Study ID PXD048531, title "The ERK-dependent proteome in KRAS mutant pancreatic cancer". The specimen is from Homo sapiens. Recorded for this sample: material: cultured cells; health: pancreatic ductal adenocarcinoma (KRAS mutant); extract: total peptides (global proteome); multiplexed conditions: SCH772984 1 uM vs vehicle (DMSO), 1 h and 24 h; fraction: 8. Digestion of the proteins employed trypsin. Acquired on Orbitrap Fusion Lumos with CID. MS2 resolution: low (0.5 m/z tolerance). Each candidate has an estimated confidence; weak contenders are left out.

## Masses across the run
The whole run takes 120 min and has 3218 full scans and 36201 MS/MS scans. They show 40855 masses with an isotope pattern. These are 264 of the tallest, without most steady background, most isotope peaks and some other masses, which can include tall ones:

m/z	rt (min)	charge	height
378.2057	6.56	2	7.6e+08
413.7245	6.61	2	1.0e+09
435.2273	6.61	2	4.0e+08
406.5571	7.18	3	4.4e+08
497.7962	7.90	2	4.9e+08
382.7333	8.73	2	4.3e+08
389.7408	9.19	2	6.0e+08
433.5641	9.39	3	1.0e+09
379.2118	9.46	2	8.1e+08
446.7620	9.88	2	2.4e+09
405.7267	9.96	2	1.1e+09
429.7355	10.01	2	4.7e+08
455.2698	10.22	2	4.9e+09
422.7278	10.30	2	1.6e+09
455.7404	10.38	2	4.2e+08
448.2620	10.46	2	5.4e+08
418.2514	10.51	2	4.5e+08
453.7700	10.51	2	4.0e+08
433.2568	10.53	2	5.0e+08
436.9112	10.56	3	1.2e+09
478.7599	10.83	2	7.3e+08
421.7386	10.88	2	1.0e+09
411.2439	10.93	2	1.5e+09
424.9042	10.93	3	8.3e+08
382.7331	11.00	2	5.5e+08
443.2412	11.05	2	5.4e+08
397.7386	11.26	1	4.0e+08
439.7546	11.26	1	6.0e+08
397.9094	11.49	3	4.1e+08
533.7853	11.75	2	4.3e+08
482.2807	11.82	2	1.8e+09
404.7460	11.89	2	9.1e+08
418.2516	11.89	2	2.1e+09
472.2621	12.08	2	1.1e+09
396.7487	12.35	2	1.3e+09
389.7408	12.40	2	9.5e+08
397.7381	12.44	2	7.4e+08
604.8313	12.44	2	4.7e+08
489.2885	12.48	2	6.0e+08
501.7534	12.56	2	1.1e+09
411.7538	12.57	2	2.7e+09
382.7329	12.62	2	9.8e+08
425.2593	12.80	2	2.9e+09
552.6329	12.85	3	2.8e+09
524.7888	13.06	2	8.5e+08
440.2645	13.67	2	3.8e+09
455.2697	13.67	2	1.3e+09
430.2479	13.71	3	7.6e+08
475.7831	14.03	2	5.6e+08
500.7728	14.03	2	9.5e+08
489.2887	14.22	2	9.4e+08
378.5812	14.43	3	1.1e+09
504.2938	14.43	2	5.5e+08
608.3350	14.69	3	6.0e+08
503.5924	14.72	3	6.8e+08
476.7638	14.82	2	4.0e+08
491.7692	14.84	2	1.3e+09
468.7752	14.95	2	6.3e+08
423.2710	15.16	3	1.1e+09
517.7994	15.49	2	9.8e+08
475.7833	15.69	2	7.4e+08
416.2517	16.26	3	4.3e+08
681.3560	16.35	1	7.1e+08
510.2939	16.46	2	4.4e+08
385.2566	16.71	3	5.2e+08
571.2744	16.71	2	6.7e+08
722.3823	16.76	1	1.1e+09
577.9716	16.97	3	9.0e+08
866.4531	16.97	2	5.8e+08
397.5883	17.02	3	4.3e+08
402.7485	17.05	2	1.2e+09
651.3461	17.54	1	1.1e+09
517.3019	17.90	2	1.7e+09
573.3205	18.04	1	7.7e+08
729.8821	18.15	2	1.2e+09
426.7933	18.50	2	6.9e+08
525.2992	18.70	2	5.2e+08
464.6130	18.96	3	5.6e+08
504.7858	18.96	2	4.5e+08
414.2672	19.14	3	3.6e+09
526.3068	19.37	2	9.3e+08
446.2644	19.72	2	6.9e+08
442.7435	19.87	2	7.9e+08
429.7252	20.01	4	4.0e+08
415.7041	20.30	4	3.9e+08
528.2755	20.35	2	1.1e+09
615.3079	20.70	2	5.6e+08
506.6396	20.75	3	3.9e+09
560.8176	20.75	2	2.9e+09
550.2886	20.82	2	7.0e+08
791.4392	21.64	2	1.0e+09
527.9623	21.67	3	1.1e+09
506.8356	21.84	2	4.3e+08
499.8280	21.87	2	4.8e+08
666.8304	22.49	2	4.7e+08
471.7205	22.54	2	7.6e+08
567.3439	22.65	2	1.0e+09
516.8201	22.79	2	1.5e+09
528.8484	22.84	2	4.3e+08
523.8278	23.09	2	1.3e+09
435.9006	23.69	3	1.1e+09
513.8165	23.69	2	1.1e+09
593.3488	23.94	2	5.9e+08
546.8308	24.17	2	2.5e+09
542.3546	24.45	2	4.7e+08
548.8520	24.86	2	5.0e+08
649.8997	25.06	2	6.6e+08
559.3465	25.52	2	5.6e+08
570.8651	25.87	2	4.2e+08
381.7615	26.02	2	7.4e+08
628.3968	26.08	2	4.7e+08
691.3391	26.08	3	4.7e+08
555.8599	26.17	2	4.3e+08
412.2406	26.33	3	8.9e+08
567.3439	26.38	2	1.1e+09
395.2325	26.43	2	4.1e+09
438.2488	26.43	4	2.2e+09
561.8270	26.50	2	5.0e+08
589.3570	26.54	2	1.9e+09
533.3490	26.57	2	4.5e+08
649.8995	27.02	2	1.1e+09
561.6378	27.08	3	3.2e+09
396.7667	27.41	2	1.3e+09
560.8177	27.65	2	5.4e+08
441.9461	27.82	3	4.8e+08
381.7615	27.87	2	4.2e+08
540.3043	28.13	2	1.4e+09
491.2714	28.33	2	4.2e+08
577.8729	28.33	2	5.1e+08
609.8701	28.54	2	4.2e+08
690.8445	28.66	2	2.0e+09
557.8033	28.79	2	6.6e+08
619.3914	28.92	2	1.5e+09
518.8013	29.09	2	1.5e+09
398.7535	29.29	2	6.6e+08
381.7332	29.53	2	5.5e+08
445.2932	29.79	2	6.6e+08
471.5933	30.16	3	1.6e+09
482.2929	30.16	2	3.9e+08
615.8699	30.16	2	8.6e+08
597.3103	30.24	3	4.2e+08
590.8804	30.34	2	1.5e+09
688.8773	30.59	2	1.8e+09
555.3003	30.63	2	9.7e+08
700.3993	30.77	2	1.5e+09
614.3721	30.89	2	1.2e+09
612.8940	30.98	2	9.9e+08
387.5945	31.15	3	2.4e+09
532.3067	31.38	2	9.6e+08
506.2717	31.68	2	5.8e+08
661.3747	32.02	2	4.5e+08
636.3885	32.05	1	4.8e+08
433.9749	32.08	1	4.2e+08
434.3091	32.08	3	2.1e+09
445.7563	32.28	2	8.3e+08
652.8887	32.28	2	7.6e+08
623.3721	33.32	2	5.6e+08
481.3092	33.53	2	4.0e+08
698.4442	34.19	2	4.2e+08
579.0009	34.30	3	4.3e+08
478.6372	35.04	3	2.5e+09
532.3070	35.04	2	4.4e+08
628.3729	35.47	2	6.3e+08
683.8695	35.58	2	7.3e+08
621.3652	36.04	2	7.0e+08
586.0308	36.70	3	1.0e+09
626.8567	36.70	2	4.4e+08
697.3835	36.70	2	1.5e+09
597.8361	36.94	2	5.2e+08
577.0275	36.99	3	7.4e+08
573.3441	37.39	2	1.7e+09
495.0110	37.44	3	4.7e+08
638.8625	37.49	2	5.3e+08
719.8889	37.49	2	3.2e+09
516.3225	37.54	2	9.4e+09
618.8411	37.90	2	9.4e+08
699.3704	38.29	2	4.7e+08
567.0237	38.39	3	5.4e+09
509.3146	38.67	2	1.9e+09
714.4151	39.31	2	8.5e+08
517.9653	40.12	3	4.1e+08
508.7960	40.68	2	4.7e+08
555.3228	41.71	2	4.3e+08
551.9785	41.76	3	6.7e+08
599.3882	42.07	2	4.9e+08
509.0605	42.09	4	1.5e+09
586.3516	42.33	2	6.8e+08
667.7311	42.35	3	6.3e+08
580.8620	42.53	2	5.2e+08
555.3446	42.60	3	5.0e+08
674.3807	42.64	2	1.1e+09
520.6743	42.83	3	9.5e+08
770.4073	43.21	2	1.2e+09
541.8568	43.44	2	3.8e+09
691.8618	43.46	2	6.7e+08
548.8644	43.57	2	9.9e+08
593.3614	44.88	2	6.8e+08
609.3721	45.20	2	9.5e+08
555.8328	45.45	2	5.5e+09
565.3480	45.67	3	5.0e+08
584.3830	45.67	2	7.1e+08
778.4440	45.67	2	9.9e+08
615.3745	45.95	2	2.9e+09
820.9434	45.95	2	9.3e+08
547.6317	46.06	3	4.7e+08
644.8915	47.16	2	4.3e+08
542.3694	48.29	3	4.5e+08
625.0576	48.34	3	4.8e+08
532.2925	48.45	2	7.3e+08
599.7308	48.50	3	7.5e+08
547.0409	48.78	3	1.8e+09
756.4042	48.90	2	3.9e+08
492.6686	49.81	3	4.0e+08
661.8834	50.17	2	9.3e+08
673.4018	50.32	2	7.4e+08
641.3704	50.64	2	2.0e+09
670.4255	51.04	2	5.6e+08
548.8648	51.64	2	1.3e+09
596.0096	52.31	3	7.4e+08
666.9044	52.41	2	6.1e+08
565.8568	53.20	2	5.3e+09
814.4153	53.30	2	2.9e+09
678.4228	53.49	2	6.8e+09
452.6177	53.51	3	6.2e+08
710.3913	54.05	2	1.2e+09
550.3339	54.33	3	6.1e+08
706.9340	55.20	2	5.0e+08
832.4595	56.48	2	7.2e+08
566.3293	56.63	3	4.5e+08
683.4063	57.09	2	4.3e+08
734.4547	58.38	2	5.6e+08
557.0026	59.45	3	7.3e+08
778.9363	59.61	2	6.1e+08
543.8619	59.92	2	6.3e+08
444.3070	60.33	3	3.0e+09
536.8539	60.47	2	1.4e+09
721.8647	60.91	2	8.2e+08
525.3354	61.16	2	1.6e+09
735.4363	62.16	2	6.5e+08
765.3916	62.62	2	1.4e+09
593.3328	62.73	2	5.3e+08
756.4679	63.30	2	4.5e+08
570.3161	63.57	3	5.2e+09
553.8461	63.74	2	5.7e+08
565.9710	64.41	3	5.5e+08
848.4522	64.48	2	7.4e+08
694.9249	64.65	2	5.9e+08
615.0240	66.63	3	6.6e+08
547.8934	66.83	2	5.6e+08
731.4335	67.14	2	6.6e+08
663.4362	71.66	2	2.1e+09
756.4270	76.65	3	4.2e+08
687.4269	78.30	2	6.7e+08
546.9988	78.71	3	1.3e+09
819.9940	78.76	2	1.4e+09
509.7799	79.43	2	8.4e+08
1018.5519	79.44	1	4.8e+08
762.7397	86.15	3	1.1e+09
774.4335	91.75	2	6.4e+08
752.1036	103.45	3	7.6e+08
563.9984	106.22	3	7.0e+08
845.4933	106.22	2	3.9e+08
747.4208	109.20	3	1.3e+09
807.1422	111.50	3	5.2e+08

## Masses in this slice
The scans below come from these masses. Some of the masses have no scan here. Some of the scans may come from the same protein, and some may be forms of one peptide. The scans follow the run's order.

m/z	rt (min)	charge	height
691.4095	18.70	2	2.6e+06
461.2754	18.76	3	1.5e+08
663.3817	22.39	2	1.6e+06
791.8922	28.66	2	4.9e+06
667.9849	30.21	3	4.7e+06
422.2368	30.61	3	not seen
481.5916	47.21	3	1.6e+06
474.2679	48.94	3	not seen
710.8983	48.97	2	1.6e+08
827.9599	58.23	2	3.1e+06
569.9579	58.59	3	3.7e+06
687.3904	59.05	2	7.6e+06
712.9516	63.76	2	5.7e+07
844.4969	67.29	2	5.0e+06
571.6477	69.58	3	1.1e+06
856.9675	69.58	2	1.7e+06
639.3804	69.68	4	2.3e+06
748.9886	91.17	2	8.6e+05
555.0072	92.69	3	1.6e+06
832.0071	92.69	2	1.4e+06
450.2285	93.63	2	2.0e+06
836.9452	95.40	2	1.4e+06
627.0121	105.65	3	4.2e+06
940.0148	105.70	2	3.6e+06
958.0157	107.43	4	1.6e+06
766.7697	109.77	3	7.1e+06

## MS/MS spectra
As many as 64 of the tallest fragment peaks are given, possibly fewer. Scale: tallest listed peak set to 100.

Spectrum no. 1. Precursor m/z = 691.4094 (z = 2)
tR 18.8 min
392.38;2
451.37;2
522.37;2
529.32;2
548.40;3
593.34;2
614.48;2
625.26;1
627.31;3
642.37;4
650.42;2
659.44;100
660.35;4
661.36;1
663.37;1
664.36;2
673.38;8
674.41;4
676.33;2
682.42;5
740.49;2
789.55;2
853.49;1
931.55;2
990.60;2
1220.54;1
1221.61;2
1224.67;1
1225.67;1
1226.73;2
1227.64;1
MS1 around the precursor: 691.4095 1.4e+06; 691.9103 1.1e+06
Suggested sequence: (+304.21)-SHIM(+15.99)AAK(+304.21) 0.90
Peak labels:
- 451.37: y(1)
- 522.37: y(2)
- 740.49: y(4)
- 642.37: b(3)
- 931.55: b(6)
- 682.42: p-H2O++

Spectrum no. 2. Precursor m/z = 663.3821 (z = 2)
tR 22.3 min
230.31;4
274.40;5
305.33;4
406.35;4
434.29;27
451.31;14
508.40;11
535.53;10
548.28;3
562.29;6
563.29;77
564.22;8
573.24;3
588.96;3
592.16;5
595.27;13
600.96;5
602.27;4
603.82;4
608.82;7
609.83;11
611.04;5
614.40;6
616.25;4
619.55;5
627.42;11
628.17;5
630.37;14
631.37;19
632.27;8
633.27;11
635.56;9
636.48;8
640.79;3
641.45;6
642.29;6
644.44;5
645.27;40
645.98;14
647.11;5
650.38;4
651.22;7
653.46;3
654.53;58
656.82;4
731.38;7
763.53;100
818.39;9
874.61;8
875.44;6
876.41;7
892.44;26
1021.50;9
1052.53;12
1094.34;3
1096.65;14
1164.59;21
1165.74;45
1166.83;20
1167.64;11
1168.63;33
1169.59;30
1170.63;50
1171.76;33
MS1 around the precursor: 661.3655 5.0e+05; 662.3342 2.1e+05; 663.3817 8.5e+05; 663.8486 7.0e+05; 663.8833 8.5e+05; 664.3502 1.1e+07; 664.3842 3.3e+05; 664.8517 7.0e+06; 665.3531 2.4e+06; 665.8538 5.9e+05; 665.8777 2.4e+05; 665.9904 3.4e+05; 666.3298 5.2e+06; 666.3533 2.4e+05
Suggested sequence: (+304.21)-EEPASGK(+304.21) 0.95
Peak labels:
- 451.31: y(1)
- 508.40: y(2)
- 595.27: y(3)
- 763.53: y(5)
- 892.44: y(6)
- 434.29: b(1)
- 563.29: b(2)
- 731.38: b(4)
- 818.39: b(5)
- 874.61: y(6)-H2O
- 406.35: a(1)
- 654.53: p-H2O++
- 564.22: b(2) 13C

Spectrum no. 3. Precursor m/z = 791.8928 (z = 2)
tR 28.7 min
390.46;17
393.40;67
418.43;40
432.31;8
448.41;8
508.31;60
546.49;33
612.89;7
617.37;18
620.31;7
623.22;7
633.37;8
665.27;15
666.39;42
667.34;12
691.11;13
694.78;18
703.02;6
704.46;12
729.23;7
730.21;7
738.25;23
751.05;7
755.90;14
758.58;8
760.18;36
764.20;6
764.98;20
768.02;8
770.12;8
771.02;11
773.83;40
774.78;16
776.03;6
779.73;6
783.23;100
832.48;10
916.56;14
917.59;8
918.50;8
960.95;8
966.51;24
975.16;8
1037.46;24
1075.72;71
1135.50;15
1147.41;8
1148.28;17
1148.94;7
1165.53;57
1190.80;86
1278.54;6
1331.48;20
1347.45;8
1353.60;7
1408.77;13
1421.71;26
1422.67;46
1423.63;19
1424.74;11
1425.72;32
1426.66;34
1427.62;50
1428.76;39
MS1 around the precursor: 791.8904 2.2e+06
Suggested sequence: (+304.21)-IQASQQDDSMR 0.99
Peak labels:
- 393.40: y(3)
- 508.31: y(4)
- 623.22: y(5)
- 966.51: y(8)
- 1037.46: y(9)
- 1165.53: y(10)
- 418.43: b(1)
- 546.49: b(2)
- 617.37: b(3)
- 704.46: b(4)
- 832.48: b(5)
- 1075.72: b(7)
- 1190.80: b(8)
- 1408.77: b(10)
- 390.46: a(1)
- 783.23: p-H2O++

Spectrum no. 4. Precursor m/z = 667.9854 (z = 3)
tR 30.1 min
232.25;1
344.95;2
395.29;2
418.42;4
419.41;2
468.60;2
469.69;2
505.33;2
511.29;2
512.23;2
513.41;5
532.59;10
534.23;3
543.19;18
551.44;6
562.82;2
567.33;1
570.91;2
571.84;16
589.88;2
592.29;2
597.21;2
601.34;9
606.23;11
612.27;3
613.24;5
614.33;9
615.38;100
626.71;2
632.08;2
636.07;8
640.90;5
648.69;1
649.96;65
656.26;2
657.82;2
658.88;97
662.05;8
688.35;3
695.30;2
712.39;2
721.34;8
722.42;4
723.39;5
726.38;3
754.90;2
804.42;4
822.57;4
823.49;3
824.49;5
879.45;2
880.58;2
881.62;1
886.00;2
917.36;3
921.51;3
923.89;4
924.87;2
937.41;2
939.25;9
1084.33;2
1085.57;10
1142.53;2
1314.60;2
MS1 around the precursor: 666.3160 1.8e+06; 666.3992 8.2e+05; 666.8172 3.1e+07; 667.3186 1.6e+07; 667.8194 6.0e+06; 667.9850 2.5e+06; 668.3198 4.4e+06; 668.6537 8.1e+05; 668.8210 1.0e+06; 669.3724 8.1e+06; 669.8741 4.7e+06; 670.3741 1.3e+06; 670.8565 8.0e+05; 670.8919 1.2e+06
Suggested sequence: (+304.21)-YVQEDSC(+57.02)QHGVYGR 0.90
Peak labels:
- 395.29: y(3)
- 551.44: y(5)
- 688.35: y(6)
- 532.59: y(9)++
- 824.49: b(4)
- 939.25: b(5)
- 1314.60: b(8)
- 657.82: b(8)++
- 726.38: b(9)++
- 804.42: b(11)++
- 886.00: b(12)++
- 534.23: y(5)-NH3
- 921.51: b(5)-H2O
- 662.05: p-H2O+++

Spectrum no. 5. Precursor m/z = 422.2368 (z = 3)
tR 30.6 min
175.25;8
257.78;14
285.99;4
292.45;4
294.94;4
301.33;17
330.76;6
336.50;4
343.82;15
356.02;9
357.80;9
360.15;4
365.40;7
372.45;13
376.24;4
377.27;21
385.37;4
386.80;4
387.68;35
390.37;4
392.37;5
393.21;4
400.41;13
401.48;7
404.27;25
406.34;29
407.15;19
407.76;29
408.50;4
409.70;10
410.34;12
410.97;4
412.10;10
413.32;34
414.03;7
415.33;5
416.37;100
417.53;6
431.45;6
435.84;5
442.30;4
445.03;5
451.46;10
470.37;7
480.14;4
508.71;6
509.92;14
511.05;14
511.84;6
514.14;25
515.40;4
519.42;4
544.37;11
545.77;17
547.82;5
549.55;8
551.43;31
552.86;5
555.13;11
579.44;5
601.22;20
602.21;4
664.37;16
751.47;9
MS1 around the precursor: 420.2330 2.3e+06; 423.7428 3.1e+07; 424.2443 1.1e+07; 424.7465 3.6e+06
Suggested sequence: (+304.21)-VFLSHSDR 0.99
Peak labels:
- 377.27: y(3)
- 514.14: y(4)
- 257.78: y(4)++
- 601.22: y(5)
- 301.33: y(5)++
- 357.80: y(6)++
- 404.27: b(1)
- 551.43: b(2)
- 664.37: b(3)
- 751.47: b(4)
- 545.77: b(7)++
- 416.37: p-H2O+++
- 602.21: y(5) 13C

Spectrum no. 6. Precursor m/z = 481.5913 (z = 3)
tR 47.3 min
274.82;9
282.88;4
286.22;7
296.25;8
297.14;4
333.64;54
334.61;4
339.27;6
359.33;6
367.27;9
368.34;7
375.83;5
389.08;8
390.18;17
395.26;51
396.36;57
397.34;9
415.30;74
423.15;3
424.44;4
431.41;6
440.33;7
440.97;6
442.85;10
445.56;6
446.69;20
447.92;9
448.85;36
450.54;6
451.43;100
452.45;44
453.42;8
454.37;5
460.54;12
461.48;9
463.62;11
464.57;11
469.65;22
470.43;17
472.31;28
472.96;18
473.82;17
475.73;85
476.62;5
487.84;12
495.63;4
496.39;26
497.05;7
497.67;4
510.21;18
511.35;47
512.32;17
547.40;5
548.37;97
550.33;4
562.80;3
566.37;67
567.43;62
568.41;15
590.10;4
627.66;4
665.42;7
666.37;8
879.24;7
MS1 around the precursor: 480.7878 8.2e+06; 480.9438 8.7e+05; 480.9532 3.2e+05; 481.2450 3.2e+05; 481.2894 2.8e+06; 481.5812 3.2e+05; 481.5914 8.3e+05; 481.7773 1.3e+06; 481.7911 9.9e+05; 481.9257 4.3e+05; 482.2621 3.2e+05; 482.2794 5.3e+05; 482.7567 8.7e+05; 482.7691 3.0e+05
Suggested sequence: no reliable match

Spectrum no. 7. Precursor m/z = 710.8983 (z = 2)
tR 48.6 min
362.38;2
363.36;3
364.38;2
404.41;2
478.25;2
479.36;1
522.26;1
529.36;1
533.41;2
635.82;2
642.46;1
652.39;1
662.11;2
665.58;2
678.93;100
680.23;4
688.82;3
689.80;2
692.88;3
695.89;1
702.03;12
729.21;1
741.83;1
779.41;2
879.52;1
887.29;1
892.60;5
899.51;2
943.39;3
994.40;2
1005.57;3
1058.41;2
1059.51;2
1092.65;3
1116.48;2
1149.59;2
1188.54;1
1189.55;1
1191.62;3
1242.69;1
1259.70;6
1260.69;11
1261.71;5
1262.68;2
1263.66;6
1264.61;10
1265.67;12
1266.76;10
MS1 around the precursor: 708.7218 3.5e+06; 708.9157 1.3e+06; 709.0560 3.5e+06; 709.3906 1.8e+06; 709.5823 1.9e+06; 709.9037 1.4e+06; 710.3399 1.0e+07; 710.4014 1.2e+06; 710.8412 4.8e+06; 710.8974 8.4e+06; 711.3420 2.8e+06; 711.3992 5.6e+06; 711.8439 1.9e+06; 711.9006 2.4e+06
Suggested sequence: (+304.21)-GC(+57.02)GTVLLSGPR 0.90
Peak labels:
- 680.23: b(4)
- 779.41: b(5)
- 892.60: b(6)
- 1005.57: b(7)
- 1092.65: b(8)
- 1149.59: b(9)
- 702.03: p-H2O++

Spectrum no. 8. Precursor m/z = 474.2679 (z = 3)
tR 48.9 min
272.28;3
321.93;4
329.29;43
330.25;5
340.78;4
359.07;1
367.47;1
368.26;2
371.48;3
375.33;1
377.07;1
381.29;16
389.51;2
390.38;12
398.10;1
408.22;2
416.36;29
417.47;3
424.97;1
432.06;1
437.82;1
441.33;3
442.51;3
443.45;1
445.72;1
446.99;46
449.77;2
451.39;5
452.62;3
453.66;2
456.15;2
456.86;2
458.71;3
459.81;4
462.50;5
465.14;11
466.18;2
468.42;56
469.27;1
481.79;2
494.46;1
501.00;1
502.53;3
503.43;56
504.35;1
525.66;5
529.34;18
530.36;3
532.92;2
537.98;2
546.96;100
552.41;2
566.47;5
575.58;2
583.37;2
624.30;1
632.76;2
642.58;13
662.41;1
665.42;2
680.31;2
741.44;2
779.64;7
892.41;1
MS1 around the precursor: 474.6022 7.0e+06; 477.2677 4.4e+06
Suggested sequence: (+304.21)-GC(+57.02)GTVLLSGPR 0.99
Peak labels:
- 272.28: y(2)
- 329.29: y(3)
- 416.36: y(4)
- 529.34: y(5)
- 642.58: y(6)
- 321.93: y(6)++
- 371.48: y(7)++
- 779.64: b(5)
- 390.38: b(5)++
- 446.99: b(6)++
- 503.43: b(7)++
- 546.96: b(8)++
- 381.29: b(5)-H2O++
- 468.42: p-H2O+++
- 417.47: y(4) 13C

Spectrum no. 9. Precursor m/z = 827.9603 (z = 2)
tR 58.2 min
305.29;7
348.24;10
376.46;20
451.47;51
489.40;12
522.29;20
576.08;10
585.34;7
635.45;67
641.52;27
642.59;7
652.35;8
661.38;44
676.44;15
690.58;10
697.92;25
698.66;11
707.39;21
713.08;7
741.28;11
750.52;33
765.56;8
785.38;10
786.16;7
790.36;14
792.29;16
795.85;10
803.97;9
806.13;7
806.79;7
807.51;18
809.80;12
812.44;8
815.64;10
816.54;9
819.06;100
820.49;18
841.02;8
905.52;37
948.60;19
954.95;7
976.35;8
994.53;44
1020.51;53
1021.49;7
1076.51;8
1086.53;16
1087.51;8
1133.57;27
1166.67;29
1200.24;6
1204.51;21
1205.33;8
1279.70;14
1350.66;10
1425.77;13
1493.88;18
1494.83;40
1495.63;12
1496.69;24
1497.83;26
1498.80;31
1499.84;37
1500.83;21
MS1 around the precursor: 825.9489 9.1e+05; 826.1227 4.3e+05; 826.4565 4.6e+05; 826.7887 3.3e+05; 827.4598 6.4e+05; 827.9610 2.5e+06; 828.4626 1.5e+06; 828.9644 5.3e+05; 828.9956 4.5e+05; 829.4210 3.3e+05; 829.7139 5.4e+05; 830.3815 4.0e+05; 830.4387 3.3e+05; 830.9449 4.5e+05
Suggested sequence: (+304.21)-ALGDEDDLAK(+304.21) 0.99
Peak labels:
- 451.47: y(1)
- 522.29: y(2)
- 635.45: y(3)
- 750.52: y(4)
- 994.53: y(6)
- 1166.67: y(8)
- 1279.70: y(9)
- 489.40: b(2)
- 661.38: b(4)
- 790.36: b(5)
- 905.52: b(6)
- 1020.51: b(7)
- 1133.57: b(8)
- 1204.51: b(9)
- 348.24: a(1)
- 819.06: p-H2O++
- 1021.49: b(7) 13C
- 1205.33: b(9) 13C

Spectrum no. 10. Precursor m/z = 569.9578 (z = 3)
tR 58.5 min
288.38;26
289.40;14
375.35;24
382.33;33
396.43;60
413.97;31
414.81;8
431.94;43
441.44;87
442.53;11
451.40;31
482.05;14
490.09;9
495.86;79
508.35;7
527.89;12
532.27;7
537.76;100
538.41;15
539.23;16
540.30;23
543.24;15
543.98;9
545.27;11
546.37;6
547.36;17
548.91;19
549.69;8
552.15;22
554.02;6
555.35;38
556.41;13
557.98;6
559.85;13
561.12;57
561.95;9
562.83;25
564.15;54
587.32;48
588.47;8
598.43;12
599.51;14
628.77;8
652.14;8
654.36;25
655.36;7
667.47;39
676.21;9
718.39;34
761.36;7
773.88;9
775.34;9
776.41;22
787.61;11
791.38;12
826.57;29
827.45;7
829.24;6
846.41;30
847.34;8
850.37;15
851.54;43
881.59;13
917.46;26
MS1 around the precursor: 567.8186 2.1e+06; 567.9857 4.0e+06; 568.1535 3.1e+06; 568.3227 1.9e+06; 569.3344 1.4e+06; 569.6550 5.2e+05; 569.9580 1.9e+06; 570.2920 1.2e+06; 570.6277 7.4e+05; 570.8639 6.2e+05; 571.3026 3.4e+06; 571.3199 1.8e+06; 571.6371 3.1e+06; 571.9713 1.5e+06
Suggested sequence: (+304.21)-WYHAQMPDSLR 0.99
Peak labels:
- 375.35: y(3)
- 587.32: y(5)
- 718.39: y(6)
- 846.41: y(7)
- 917.46: y(8)
- 527.89: y(9)++
- 654.36: b(2)
- 791.38: b(3)
- 396.43: b(3)++
- 431.94: b(4)++
- 495.86: b(5)++
- 561.12: b(6)++
- 667.47: b(8)++
- 564.15: p-H2O+++
- 588.47: y(5) 13C
- 655.36: b(2) 13C
- 847.34: y(7) 13C

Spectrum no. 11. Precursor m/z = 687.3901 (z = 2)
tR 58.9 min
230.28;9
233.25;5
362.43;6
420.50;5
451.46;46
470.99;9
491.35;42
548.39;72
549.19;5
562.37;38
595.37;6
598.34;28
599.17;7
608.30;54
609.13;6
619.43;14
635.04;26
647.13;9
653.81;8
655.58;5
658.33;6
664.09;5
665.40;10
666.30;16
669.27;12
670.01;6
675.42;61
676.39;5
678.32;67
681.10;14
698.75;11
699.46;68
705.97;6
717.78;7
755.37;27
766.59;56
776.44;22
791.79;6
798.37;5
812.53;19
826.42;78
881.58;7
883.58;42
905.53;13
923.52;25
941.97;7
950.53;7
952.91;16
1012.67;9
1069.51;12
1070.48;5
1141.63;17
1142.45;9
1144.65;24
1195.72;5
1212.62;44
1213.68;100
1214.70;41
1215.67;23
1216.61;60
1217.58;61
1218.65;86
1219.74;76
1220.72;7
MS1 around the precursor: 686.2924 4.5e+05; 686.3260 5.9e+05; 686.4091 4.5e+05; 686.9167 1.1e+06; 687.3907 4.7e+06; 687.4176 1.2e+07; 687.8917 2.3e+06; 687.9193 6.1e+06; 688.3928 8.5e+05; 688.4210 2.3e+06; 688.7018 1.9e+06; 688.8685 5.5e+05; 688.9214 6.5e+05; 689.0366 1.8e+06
Suggested sequence: (+304.21)-GMDFAPK(+304.21) 0.99
Peak labels:
- 451.46: y(1)
- 548.39: y(2)
- 619.43: y(3)
- 766.59: y(4)
- 881.58: y(5)
- 1012.67: y(6)
- 362.43: b(1)
- 608.30: b(3)
- 755.37: b(4)
- 826.42: b(5)
- 923.52: b(6)
- 905.53: b(6)-H2O
- 798.37: a(5)
- 678.32: p-H2O++
- 549.19: y(2) 13C
- 609.13: b(3) 13C

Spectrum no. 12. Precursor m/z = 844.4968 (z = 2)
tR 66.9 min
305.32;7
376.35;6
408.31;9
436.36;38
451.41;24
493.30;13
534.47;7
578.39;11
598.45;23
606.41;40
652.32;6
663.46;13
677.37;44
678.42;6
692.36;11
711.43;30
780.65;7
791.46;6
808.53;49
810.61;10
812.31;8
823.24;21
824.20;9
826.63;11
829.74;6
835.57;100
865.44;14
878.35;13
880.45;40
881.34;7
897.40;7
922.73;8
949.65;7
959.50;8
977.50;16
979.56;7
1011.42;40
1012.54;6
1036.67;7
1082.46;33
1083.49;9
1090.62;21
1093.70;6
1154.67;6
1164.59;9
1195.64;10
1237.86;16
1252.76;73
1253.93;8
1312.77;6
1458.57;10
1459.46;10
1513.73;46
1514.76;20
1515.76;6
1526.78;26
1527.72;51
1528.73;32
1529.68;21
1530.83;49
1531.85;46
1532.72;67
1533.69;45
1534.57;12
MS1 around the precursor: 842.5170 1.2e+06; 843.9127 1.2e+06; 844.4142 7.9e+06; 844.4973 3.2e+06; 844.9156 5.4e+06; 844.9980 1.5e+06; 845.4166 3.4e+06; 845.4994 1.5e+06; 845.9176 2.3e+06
Suggested sequence: (+304.21)-ASAEQSVLFK(+304.21) 0.99
Peak labels:
- 451.41: y(1)
- 598.45: y(2)
- 711.43: y(3)
- 810.61: y(4)
- 1154.67: y(7)
- 1312.77: y(9)
- 376.35: b(1)
- 534.47: b(3)
- 663.46: b(4)
- 791.46: b(5)
- 878.35: b(6)
- 977.50: b(7)
- 1090.62: b(8)
- 959.50: b(7)-H2O
- 835.57: p-H2O++

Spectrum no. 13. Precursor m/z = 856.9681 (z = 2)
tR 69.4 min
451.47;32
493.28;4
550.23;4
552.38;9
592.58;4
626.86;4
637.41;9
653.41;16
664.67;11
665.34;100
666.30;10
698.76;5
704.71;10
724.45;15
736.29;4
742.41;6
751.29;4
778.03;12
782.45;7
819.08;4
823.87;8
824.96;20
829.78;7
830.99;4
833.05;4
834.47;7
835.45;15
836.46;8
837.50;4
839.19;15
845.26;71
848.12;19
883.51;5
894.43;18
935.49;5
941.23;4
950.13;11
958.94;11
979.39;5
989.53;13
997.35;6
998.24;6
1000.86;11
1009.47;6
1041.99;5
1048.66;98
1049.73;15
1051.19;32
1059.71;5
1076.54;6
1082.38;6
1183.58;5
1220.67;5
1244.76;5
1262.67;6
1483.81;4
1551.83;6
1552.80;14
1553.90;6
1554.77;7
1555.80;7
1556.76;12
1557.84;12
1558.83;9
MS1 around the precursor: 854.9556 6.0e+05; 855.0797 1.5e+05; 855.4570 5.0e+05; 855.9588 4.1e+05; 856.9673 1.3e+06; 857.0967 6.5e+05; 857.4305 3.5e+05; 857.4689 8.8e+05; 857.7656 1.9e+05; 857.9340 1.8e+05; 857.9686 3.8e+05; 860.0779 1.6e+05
Suggested sequence: (+304.21)-GMGDPVQSWK(+304.21) 0.99
Peak labels:
- 451.47: y(1)
- 637.41: y(2)
- 724.45: y(3)
- 1048.66: y(6)
- 1220.67: y(8)
- 493.28: b(2)
- 550.23: b(3)
- 665.34: b(4)
- 989.53: b(7)
- 1076.54: b(8)
- 1262.67: b(9)
- 834.47: y(4)-H2O
- 835.45: y(4)-NH3
- 1244.76: b(9)-H2O
- 848.12: p-H2O++
- 666.30: b(4) 13C
- 836.46: y(4)-NH3 13C
- 1049.73: y(6) 13C

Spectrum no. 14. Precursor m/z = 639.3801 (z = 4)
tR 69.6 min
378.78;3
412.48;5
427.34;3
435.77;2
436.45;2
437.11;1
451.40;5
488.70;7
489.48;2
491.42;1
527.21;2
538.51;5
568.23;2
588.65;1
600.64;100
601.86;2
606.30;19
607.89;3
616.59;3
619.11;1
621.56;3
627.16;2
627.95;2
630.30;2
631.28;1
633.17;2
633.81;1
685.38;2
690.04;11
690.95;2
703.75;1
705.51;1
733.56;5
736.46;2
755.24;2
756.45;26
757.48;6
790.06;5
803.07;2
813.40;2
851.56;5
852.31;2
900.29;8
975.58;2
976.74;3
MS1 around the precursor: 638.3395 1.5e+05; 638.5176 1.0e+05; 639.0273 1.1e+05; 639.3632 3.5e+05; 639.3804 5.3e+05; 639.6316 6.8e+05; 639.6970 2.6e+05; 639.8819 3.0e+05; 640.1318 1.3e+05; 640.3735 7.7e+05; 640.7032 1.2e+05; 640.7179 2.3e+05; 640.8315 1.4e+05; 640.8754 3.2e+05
Suggested sequence: (+304.21)-EGPPAPPPVK(+304.21)PPPSPVNIR 0.90
Peak labels:
- 976.74: y(9)
- 488.70: y(9)++
- 803.07: y(12)++
- 851.56: y(13)++
- 900.29: y(14)++
- 600.64: y(14)+++
- 756.45: b(5)
- 790.06: b(10)++
- 757.48: b(5) 13C

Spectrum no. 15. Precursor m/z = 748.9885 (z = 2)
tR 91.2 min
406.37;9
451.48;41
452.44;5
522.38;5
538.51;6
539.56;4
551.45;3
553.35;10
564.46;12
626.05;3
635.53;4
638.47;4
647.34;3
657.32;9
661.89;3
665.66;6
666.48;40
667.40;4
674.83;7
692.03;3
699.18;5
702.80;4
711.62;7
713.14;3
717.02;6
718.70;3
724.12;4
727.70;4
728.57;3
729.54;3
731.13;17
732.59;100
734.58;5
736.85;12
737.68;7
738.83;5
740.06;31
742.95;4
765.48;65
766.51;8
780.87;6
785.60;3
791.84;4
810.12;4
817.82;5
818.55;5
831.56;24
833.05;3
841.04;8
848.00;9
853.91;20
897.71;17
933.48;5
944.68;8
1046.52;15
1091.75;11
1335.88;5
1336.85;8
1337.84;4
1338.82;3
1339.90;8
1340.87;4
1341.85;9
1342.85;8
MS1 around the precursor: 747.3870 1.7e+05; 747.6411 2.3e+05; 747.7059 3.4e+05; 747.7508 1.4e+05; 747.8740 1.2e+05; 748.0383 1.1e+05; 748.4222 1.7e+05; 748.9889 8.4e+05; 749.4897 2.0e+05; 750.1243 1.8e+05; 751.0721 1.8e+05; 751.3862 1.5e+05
Suggested sequence: (+304.21)-TFIVPAIK(+304.21) 0.99
Peak labels:
- 451.48: y(1)
- 564.46: y(2)
- 635.53: y(3)
- 732.59: y(4)
- 831.56: y(5)
- 944.68: y(6)
- 1091.75: y(7)
- 406.37: b(1)
- 553.35: b(2)
- 666.48: b(3)
- 765.48: b(4)
- 933.48: b(6)
- 638.47: a(3)
- 740.06: p-H2O++
- 452.44: y(1) 13C
- 667.40: b(3) 13C
- 766.51: b(4) 13C

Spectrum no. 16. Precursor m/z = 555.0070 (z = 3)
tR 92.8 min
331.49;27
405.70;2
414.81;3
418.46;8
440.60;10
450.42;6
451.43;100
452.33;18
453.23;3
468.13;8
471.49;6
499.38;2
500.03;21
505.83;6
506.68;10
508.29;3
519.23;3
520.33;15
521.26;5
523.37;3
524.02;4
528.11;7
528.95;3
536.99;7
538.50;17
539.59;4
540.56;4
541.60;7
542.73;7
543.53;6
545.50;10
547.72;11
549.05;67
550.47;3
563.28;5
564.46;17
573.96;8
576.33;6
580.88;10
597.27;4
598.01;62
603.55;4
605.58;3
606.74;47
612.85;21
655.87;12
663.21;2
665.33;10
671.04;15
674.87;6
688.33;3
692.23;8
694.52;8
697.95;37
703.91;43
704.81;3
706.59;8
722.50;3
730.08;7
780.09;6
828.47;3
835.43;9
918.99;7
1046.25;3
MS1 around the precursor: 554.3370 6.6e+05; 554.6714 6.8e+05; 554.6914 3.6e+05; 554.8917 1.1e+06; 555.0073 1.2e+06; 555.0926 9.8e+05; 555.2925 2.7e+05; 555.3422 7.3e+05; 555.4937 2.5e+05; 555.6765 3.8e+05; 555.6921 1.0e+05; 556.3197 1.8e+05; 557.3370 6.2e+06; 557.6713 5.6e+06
Suggested sequence: (+304.21)-FVGNIYTLK(+304.21) 0.99
Peak labels:
- 451.43: y(1)
- 564.46: y(2)
- 665.33: y(3)
- 828.47: y(4)
- 414.81: y(4)++
- 471.49: y(5)++
- 722.50: b(4)
- 835.43: b(5)
- 418.46: b(5)++
- 500.03: b(6)++
- 550.47: b(7)++
- 523.37: a(2)
- 606.74: y(8)++ or b(8)++
- 549.05: p-H2O+++

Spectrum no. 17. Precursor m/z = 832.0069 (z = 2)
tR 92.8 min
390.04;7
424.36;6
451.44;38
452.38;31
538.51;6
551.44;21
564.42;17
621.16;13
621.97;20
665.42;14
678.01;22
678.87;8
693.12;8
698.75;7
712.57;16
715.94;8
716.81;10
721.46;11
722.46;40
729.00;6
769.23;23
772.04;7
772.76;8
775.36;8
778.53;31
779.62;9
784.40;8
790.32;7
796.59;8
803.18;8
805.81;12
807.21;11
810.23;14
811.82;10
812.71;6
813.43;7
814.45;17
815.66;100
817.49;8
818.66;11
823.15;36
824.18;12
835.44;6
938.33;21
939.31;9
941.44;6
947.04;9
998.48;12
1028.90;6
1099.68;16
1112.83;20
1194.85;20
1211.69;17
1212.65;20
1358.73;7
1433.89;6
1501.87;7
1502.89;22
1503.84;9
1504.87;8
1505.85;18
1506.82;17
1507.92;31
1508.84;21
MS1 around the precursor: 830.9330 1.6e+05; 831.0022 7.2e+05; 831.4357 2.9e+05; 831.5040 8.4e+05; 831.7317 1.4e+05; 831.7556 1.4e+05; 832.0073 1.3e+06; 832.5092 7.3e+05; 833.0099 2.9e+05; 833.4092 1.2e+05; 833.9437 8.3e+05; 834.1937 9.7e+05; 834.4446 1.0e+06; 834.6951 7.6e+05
The same neutral mass as scan 16, at another charge and at about the same time. Shared peaks include scan 16's b(4), b(5), y(1), y(2) and y(3).
Suggested sequence: (+304.21)-FVGNIYTLK(+304.21) 0.99
Peak labels:
- 451.44: y(1)
- 564.42: y(2)
- 665.42: y(3)
- 1112.83: y(7)
- 1211.69: y(8)
- 551.44: b(2)
- 722.46: b(4)
- 835.44: b(5)
- 998.48: b(6)
- 1099.68: b(7)
- 1212.65: b(8)
- 817.49: b(5)-H2O
- 818.66: b(5)-NH3
- 424.36: a(1)
- 1194.85: b(8)-H2O or y(8)-NH3
- 823.15: p-H2O++

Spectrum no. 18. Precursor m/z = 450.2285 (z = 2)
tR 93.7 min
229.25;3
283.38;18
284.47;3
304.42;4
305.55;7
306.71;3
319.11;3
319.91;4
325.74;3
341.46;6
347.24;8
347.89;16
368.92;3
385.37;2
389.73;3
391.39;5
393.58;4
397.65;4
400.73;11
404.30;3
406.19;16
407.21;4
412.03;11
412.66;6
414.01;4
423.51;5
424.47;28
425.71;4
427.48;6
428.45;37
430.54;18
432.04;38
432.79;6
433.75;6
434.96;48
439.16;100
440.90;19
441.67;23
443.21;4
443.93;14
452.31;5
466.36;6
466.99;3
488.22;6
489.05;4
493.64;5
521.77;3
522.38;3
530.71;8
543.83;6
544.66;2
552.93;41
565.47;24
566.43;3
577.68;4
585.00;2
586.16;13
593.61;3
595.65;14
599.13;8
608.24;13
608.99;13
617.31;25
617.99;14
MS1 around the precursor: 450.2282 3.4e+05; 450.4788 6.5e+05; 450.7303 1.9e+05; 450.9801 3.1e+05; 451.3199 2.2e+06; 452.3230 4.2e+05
Suggested sequence: unassigned

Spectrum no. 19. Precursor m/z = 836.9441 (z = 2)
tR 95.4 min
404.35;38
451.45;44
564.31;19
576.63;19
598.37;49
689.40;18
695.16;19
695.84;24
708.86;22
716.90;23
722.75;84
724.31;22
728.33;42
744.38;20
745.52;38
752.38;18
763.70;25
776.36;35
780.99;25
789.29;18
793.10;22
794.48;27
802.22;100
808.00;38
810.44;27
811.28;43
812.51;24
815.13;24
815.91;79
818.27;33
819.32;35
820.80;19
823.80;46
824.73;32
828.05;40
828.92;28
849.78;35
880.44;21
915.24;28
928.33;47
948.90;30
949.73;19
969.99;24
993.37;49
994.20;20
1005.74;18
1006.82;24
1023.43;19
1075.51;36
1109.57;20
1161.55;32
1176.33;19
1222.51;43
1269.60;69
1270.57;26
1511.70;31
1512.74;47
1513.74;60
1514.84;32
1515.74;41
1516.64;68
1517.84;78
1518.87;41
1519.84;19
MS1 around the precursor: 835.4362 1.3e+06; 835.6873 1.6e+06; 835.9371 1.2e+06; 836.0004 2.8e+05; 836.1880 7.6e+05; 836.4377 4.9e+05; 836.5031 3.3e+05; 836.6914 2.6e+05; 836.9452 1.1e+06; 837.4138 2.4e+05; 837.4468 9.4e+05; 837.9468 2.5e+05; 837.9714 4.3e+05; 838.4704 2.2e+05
Suggested sequence: (+304.21)-VC(+57.02)C(+57.02)GFFFK(+304.21) 0.99
Peak labels:
- 451.45: y(1)
- 598.37: y(2)
- 745.52: y(3)
- 1109.57: y(6)
- 1269.60: y(7)
- 404.35: b(1)
- 564.31: b(2)
- 724.31: b(3)
- 928.33: b(5)
- 1075.51: b(6)
- 1222.51: b(7)
- 828.05: p-H2O++
- 1270.57: y(7) 13C

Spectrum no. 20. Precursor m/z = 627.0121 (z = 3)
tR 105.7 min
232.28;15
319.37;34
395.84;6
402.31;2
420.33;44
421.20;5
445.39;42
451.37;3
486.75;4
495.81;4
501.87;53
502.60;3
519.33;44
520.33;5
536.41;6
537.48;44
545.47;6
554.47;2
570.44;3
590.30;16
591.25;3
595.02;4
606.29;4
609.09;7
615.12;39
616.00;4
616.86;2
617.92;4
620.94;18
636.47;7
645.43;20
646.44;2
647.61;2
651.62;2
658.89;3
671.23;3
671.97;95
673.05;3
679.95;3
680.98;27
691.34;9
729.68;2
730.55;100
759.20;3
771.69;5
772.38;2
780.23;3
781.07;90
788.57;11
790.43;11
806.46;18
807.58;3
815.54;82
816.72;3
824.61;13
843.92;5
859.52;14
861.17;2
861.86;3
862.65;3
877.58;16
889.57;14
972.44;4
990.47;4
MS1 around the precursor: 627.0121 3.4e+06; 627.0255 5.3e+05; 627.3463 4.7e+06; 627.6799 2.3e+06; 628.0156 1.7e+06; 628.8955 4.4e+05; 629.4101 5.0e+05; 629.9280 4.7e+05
Suggested sequence: (+304.21)-EWAVVLADTAVTSGR 0.99
Peak labels:
- 232.28: y(2)
- 319.37: y(3)
- 420.33: y(4)
- 519.33: y(5)
- 590.30: y(6)
- 806.46: y(8)
- 877.58: y(9)
- 990.47: y(10)
- 495.81: y(10)++
- 545.47: y(11)++
- 790.43: b(4)
- 889.57: b(5)
- 445.39: b(5)++
- 537.48: b(7)++
- 645.43: b(9)++
- 680.98: b(10)++
- 730.55: b(11)++
- 781.07: b(12)++
- 824.61: b(13)++
- 859.52: y(9)-H2O
- 671.97: b(10)-H2O++
- 815.54: b(13)-H2O++
- 691.34: y(7) or b(3)
- 421.20: y(4) 13C
- 520.33: y(5) 13C
- 591.25: y(6) 13C
- 807.58: y(8) 13C

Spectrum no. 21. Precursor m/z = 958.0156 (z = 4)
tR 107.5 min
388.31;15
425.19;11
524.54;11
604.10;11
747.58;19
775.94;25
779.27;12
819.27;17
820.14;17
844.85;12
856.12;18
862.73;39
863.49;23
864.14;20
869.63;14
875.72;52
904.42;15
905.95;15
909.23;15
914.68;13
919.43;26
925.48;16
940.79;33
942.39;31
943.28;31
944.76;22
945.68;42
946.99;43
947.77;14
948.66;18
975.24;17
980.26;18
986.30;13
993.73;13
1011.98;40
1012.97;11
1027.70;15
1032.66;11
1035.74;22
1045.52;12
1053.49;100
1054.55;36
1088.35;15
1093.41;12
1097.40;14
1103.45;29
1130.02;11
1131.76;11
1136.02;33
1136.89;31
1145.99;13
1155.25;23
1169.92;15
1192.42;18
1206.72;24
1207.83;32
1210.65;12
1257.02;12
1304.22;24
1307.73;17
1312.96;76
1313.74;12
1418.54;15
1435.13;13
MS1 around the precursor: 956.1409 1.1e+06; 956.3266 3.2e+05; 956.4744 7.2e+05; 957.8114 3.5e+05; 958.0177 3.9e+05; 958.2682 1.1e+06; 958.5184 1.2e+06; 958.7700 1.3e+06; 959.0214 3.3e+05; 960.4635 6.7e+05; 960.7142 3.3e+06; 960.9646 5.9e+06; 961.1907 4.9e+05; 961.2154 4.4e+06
Suggested sequence: (+304.21)-SWTDVSLLPAFDAVGQLSSGTK(+304.21)PNPQVYSR 0.99
Peak labels:
- 425.19: y(3)
- 524.54: y(4)
- 747.58: y(10)++
- 775.94: y(11)++
- 1011.98: y(16)++
- 1097.40: y(18)++
- 1206.72: b(8)
- 1053.49: b(17)++

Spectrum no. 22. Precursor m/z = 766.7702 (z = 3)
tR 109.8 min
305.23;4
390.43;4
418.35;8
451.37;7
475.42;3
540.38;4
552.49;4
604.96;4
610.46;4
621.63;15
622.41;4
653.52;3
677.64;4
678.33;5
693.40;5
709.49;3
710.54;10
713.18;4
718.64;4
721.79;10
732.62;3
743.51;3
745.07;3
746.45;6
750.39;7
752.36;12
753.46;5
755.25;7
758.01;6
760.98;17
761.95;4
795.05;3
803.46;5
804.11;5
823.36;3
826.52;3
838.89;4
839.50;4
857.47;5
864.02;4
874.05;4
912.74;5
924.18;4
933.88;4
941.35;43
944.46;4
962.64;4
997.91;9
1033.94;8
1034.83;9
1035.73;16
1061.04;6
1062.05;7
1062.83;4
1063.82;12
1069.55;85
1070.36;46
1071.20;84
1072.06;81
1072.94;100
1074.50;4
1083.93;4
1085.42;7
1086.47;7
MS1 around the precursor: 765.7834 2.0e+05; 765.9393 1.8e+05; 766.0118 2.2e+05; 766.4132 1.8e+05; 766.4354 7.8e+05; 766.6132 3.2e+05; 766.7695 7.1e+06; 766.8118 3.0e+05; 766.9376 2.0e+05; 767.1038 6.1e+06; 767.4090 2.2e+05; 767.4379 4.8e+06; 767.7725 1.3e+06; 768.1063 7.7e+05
Suggested sequence: (+304.21)-LGFAGLVQEISFGTTK(+304.21), carrying a sodium ion in place of a proton (+21.982 Da) at an undetermined site 0.90
Peak labels:
- 451.37: y(1)
- 552.49: y(2)
- 653.52: y(3)
- 710.54: y(4)
- 857.47: y(5)
- 604.96: y(8)++
- 718.64: y(10)++
- 803.46: y(12)++
- 912.74: y(14)++
- 941.35: y(15)++
- 418.35: b(1)
- 475.42: b(2)
- 750.39: b(5)
- 962.64: b(7)
- 621.63: b(9)++
- 721.79: b(11)++
- 390.43: a(1)
- 760.98: p-H2O+++

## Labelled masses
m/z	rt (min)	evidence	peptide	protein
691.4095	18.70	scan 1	(+304.21)-SHIM(+15.99)AAK(+304.21)	CCT5
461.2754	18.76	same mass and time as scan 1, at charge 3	(+304.21)-SHIM(+15.99)AAK(+304.21)	CCT5
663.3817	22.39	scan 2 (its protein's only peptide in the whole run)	(+304.21)-EEPASGK(+304.21)	EIF4ENIF1 (or a close relative) (rests on one peptide)
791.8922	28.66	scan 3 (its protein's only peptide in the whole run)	(+304.21)-IQASQQDDSMR	LSR (rests on one peptide)
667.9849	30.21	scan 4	(+304.21)-YVQEDSC(+57.02)QHGVYGR	MTMR12
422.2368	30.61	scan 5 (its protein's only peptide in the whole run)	(+304.21)-VFLSHSDR	CDK19 (rests on one peptide)
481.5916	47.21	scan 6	unknown	-
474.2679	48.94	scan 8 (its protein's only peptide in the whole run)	(+304.21)-GC(+57.02)GTVLLSGPR	RPL18 (rests on one peptide)
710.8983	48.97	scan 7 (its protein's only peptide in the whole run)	(+304.21)-GC(+57.02)GTVLLSGPR	RPL18 (rests on one peptide)
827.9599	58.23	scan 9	(+304.21)-ALGDEDDLAK(+304.21)	MTMR12
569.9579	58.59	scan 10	(+304.21)-WYHAQMPDSLR	AHCTF1
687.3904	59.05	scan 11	(+304.21)-GMDFAPK(+304.21)	SKIC2
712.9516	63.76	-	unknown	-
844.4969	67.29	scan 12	(+304.21)-ASAEQSVLFK(+304.21)	CRYBG1
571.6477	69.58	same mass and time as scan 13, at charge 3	(+304.21)-GMGDPVQSWK(+304.21)	OAS3
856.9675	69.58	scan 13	(+304.21)-GMGDPVQSWK(+304.21)	OAS3
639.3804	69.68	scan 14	(+304.21)-EGPPAPPPVK(+304.21)PPPSPVNIR	WIPF2
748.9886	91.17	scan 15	(+304.21)-TFIVPAIK(+304.21)	CAMSAP2
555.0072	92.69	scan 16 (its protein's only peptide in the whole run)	(+304.21)-FVGNIYTLK(+304.21)	WIZ (rests on one peptide)
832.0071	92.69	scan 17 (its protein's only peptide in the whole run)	(+304.21)-FVGNIYTLK(+304.21)	WIZ (rests on one peptide)
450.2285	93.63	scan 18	unknown	-
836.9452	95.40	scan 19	(+304.21)-VC(+57.02)C(+57.02)GFFFK(+304.21)	CAMSAP2
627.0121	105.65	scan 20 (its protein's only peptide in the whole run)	(+304.21)-EWAVVLADTAVTSGR	SPRYD4 (rests on one peptide)
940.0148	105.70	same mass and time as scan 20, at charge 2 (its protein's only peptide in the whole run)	(+304.21)-EWAVVLADTAVTSGR	SPRYD4 (rests on one peptide)
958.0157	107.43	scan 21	(+304.21)-SWTDVSLLPAFDAVGQLSSGTK(+304.21)PNPQVYSR	OAS3
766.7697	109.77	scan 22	(+304.21)-LGFAGLVQEISFGTTK(+304.21), carrying a sodium ion in place of a proton (+21.982 Da) at an undetermined site	CCT5

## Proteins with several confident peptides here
- Scans 1 and 22: 2 peptides of T-complex protein 1 subunit epsilon (CCT5, P48643). These scans cover residues 36-42 and 353-368 of its 541 residues.
- Scans 4 and 9: 2 peptides of Myotubularin-related protein 12 (MTMR12, Q9C0I1). These scans cover residues 61-74 and 727-736 of its 747 residues.
- Scans 13 and 21: 2 peptides of 2'-5'-oligoadenylate synthase 3 (OAS3, Q9Y6K5). These scans cover residues 332-341 and 539-568 of its 1087 residues.
- Scans 15 and 19: 2 peptides of Calmodulin-regulated spectrin-associated protein 2 (CAMSAP2, Q08AD1). These scans cover residues 13-20 and 1159-1166 of its 1489 residues.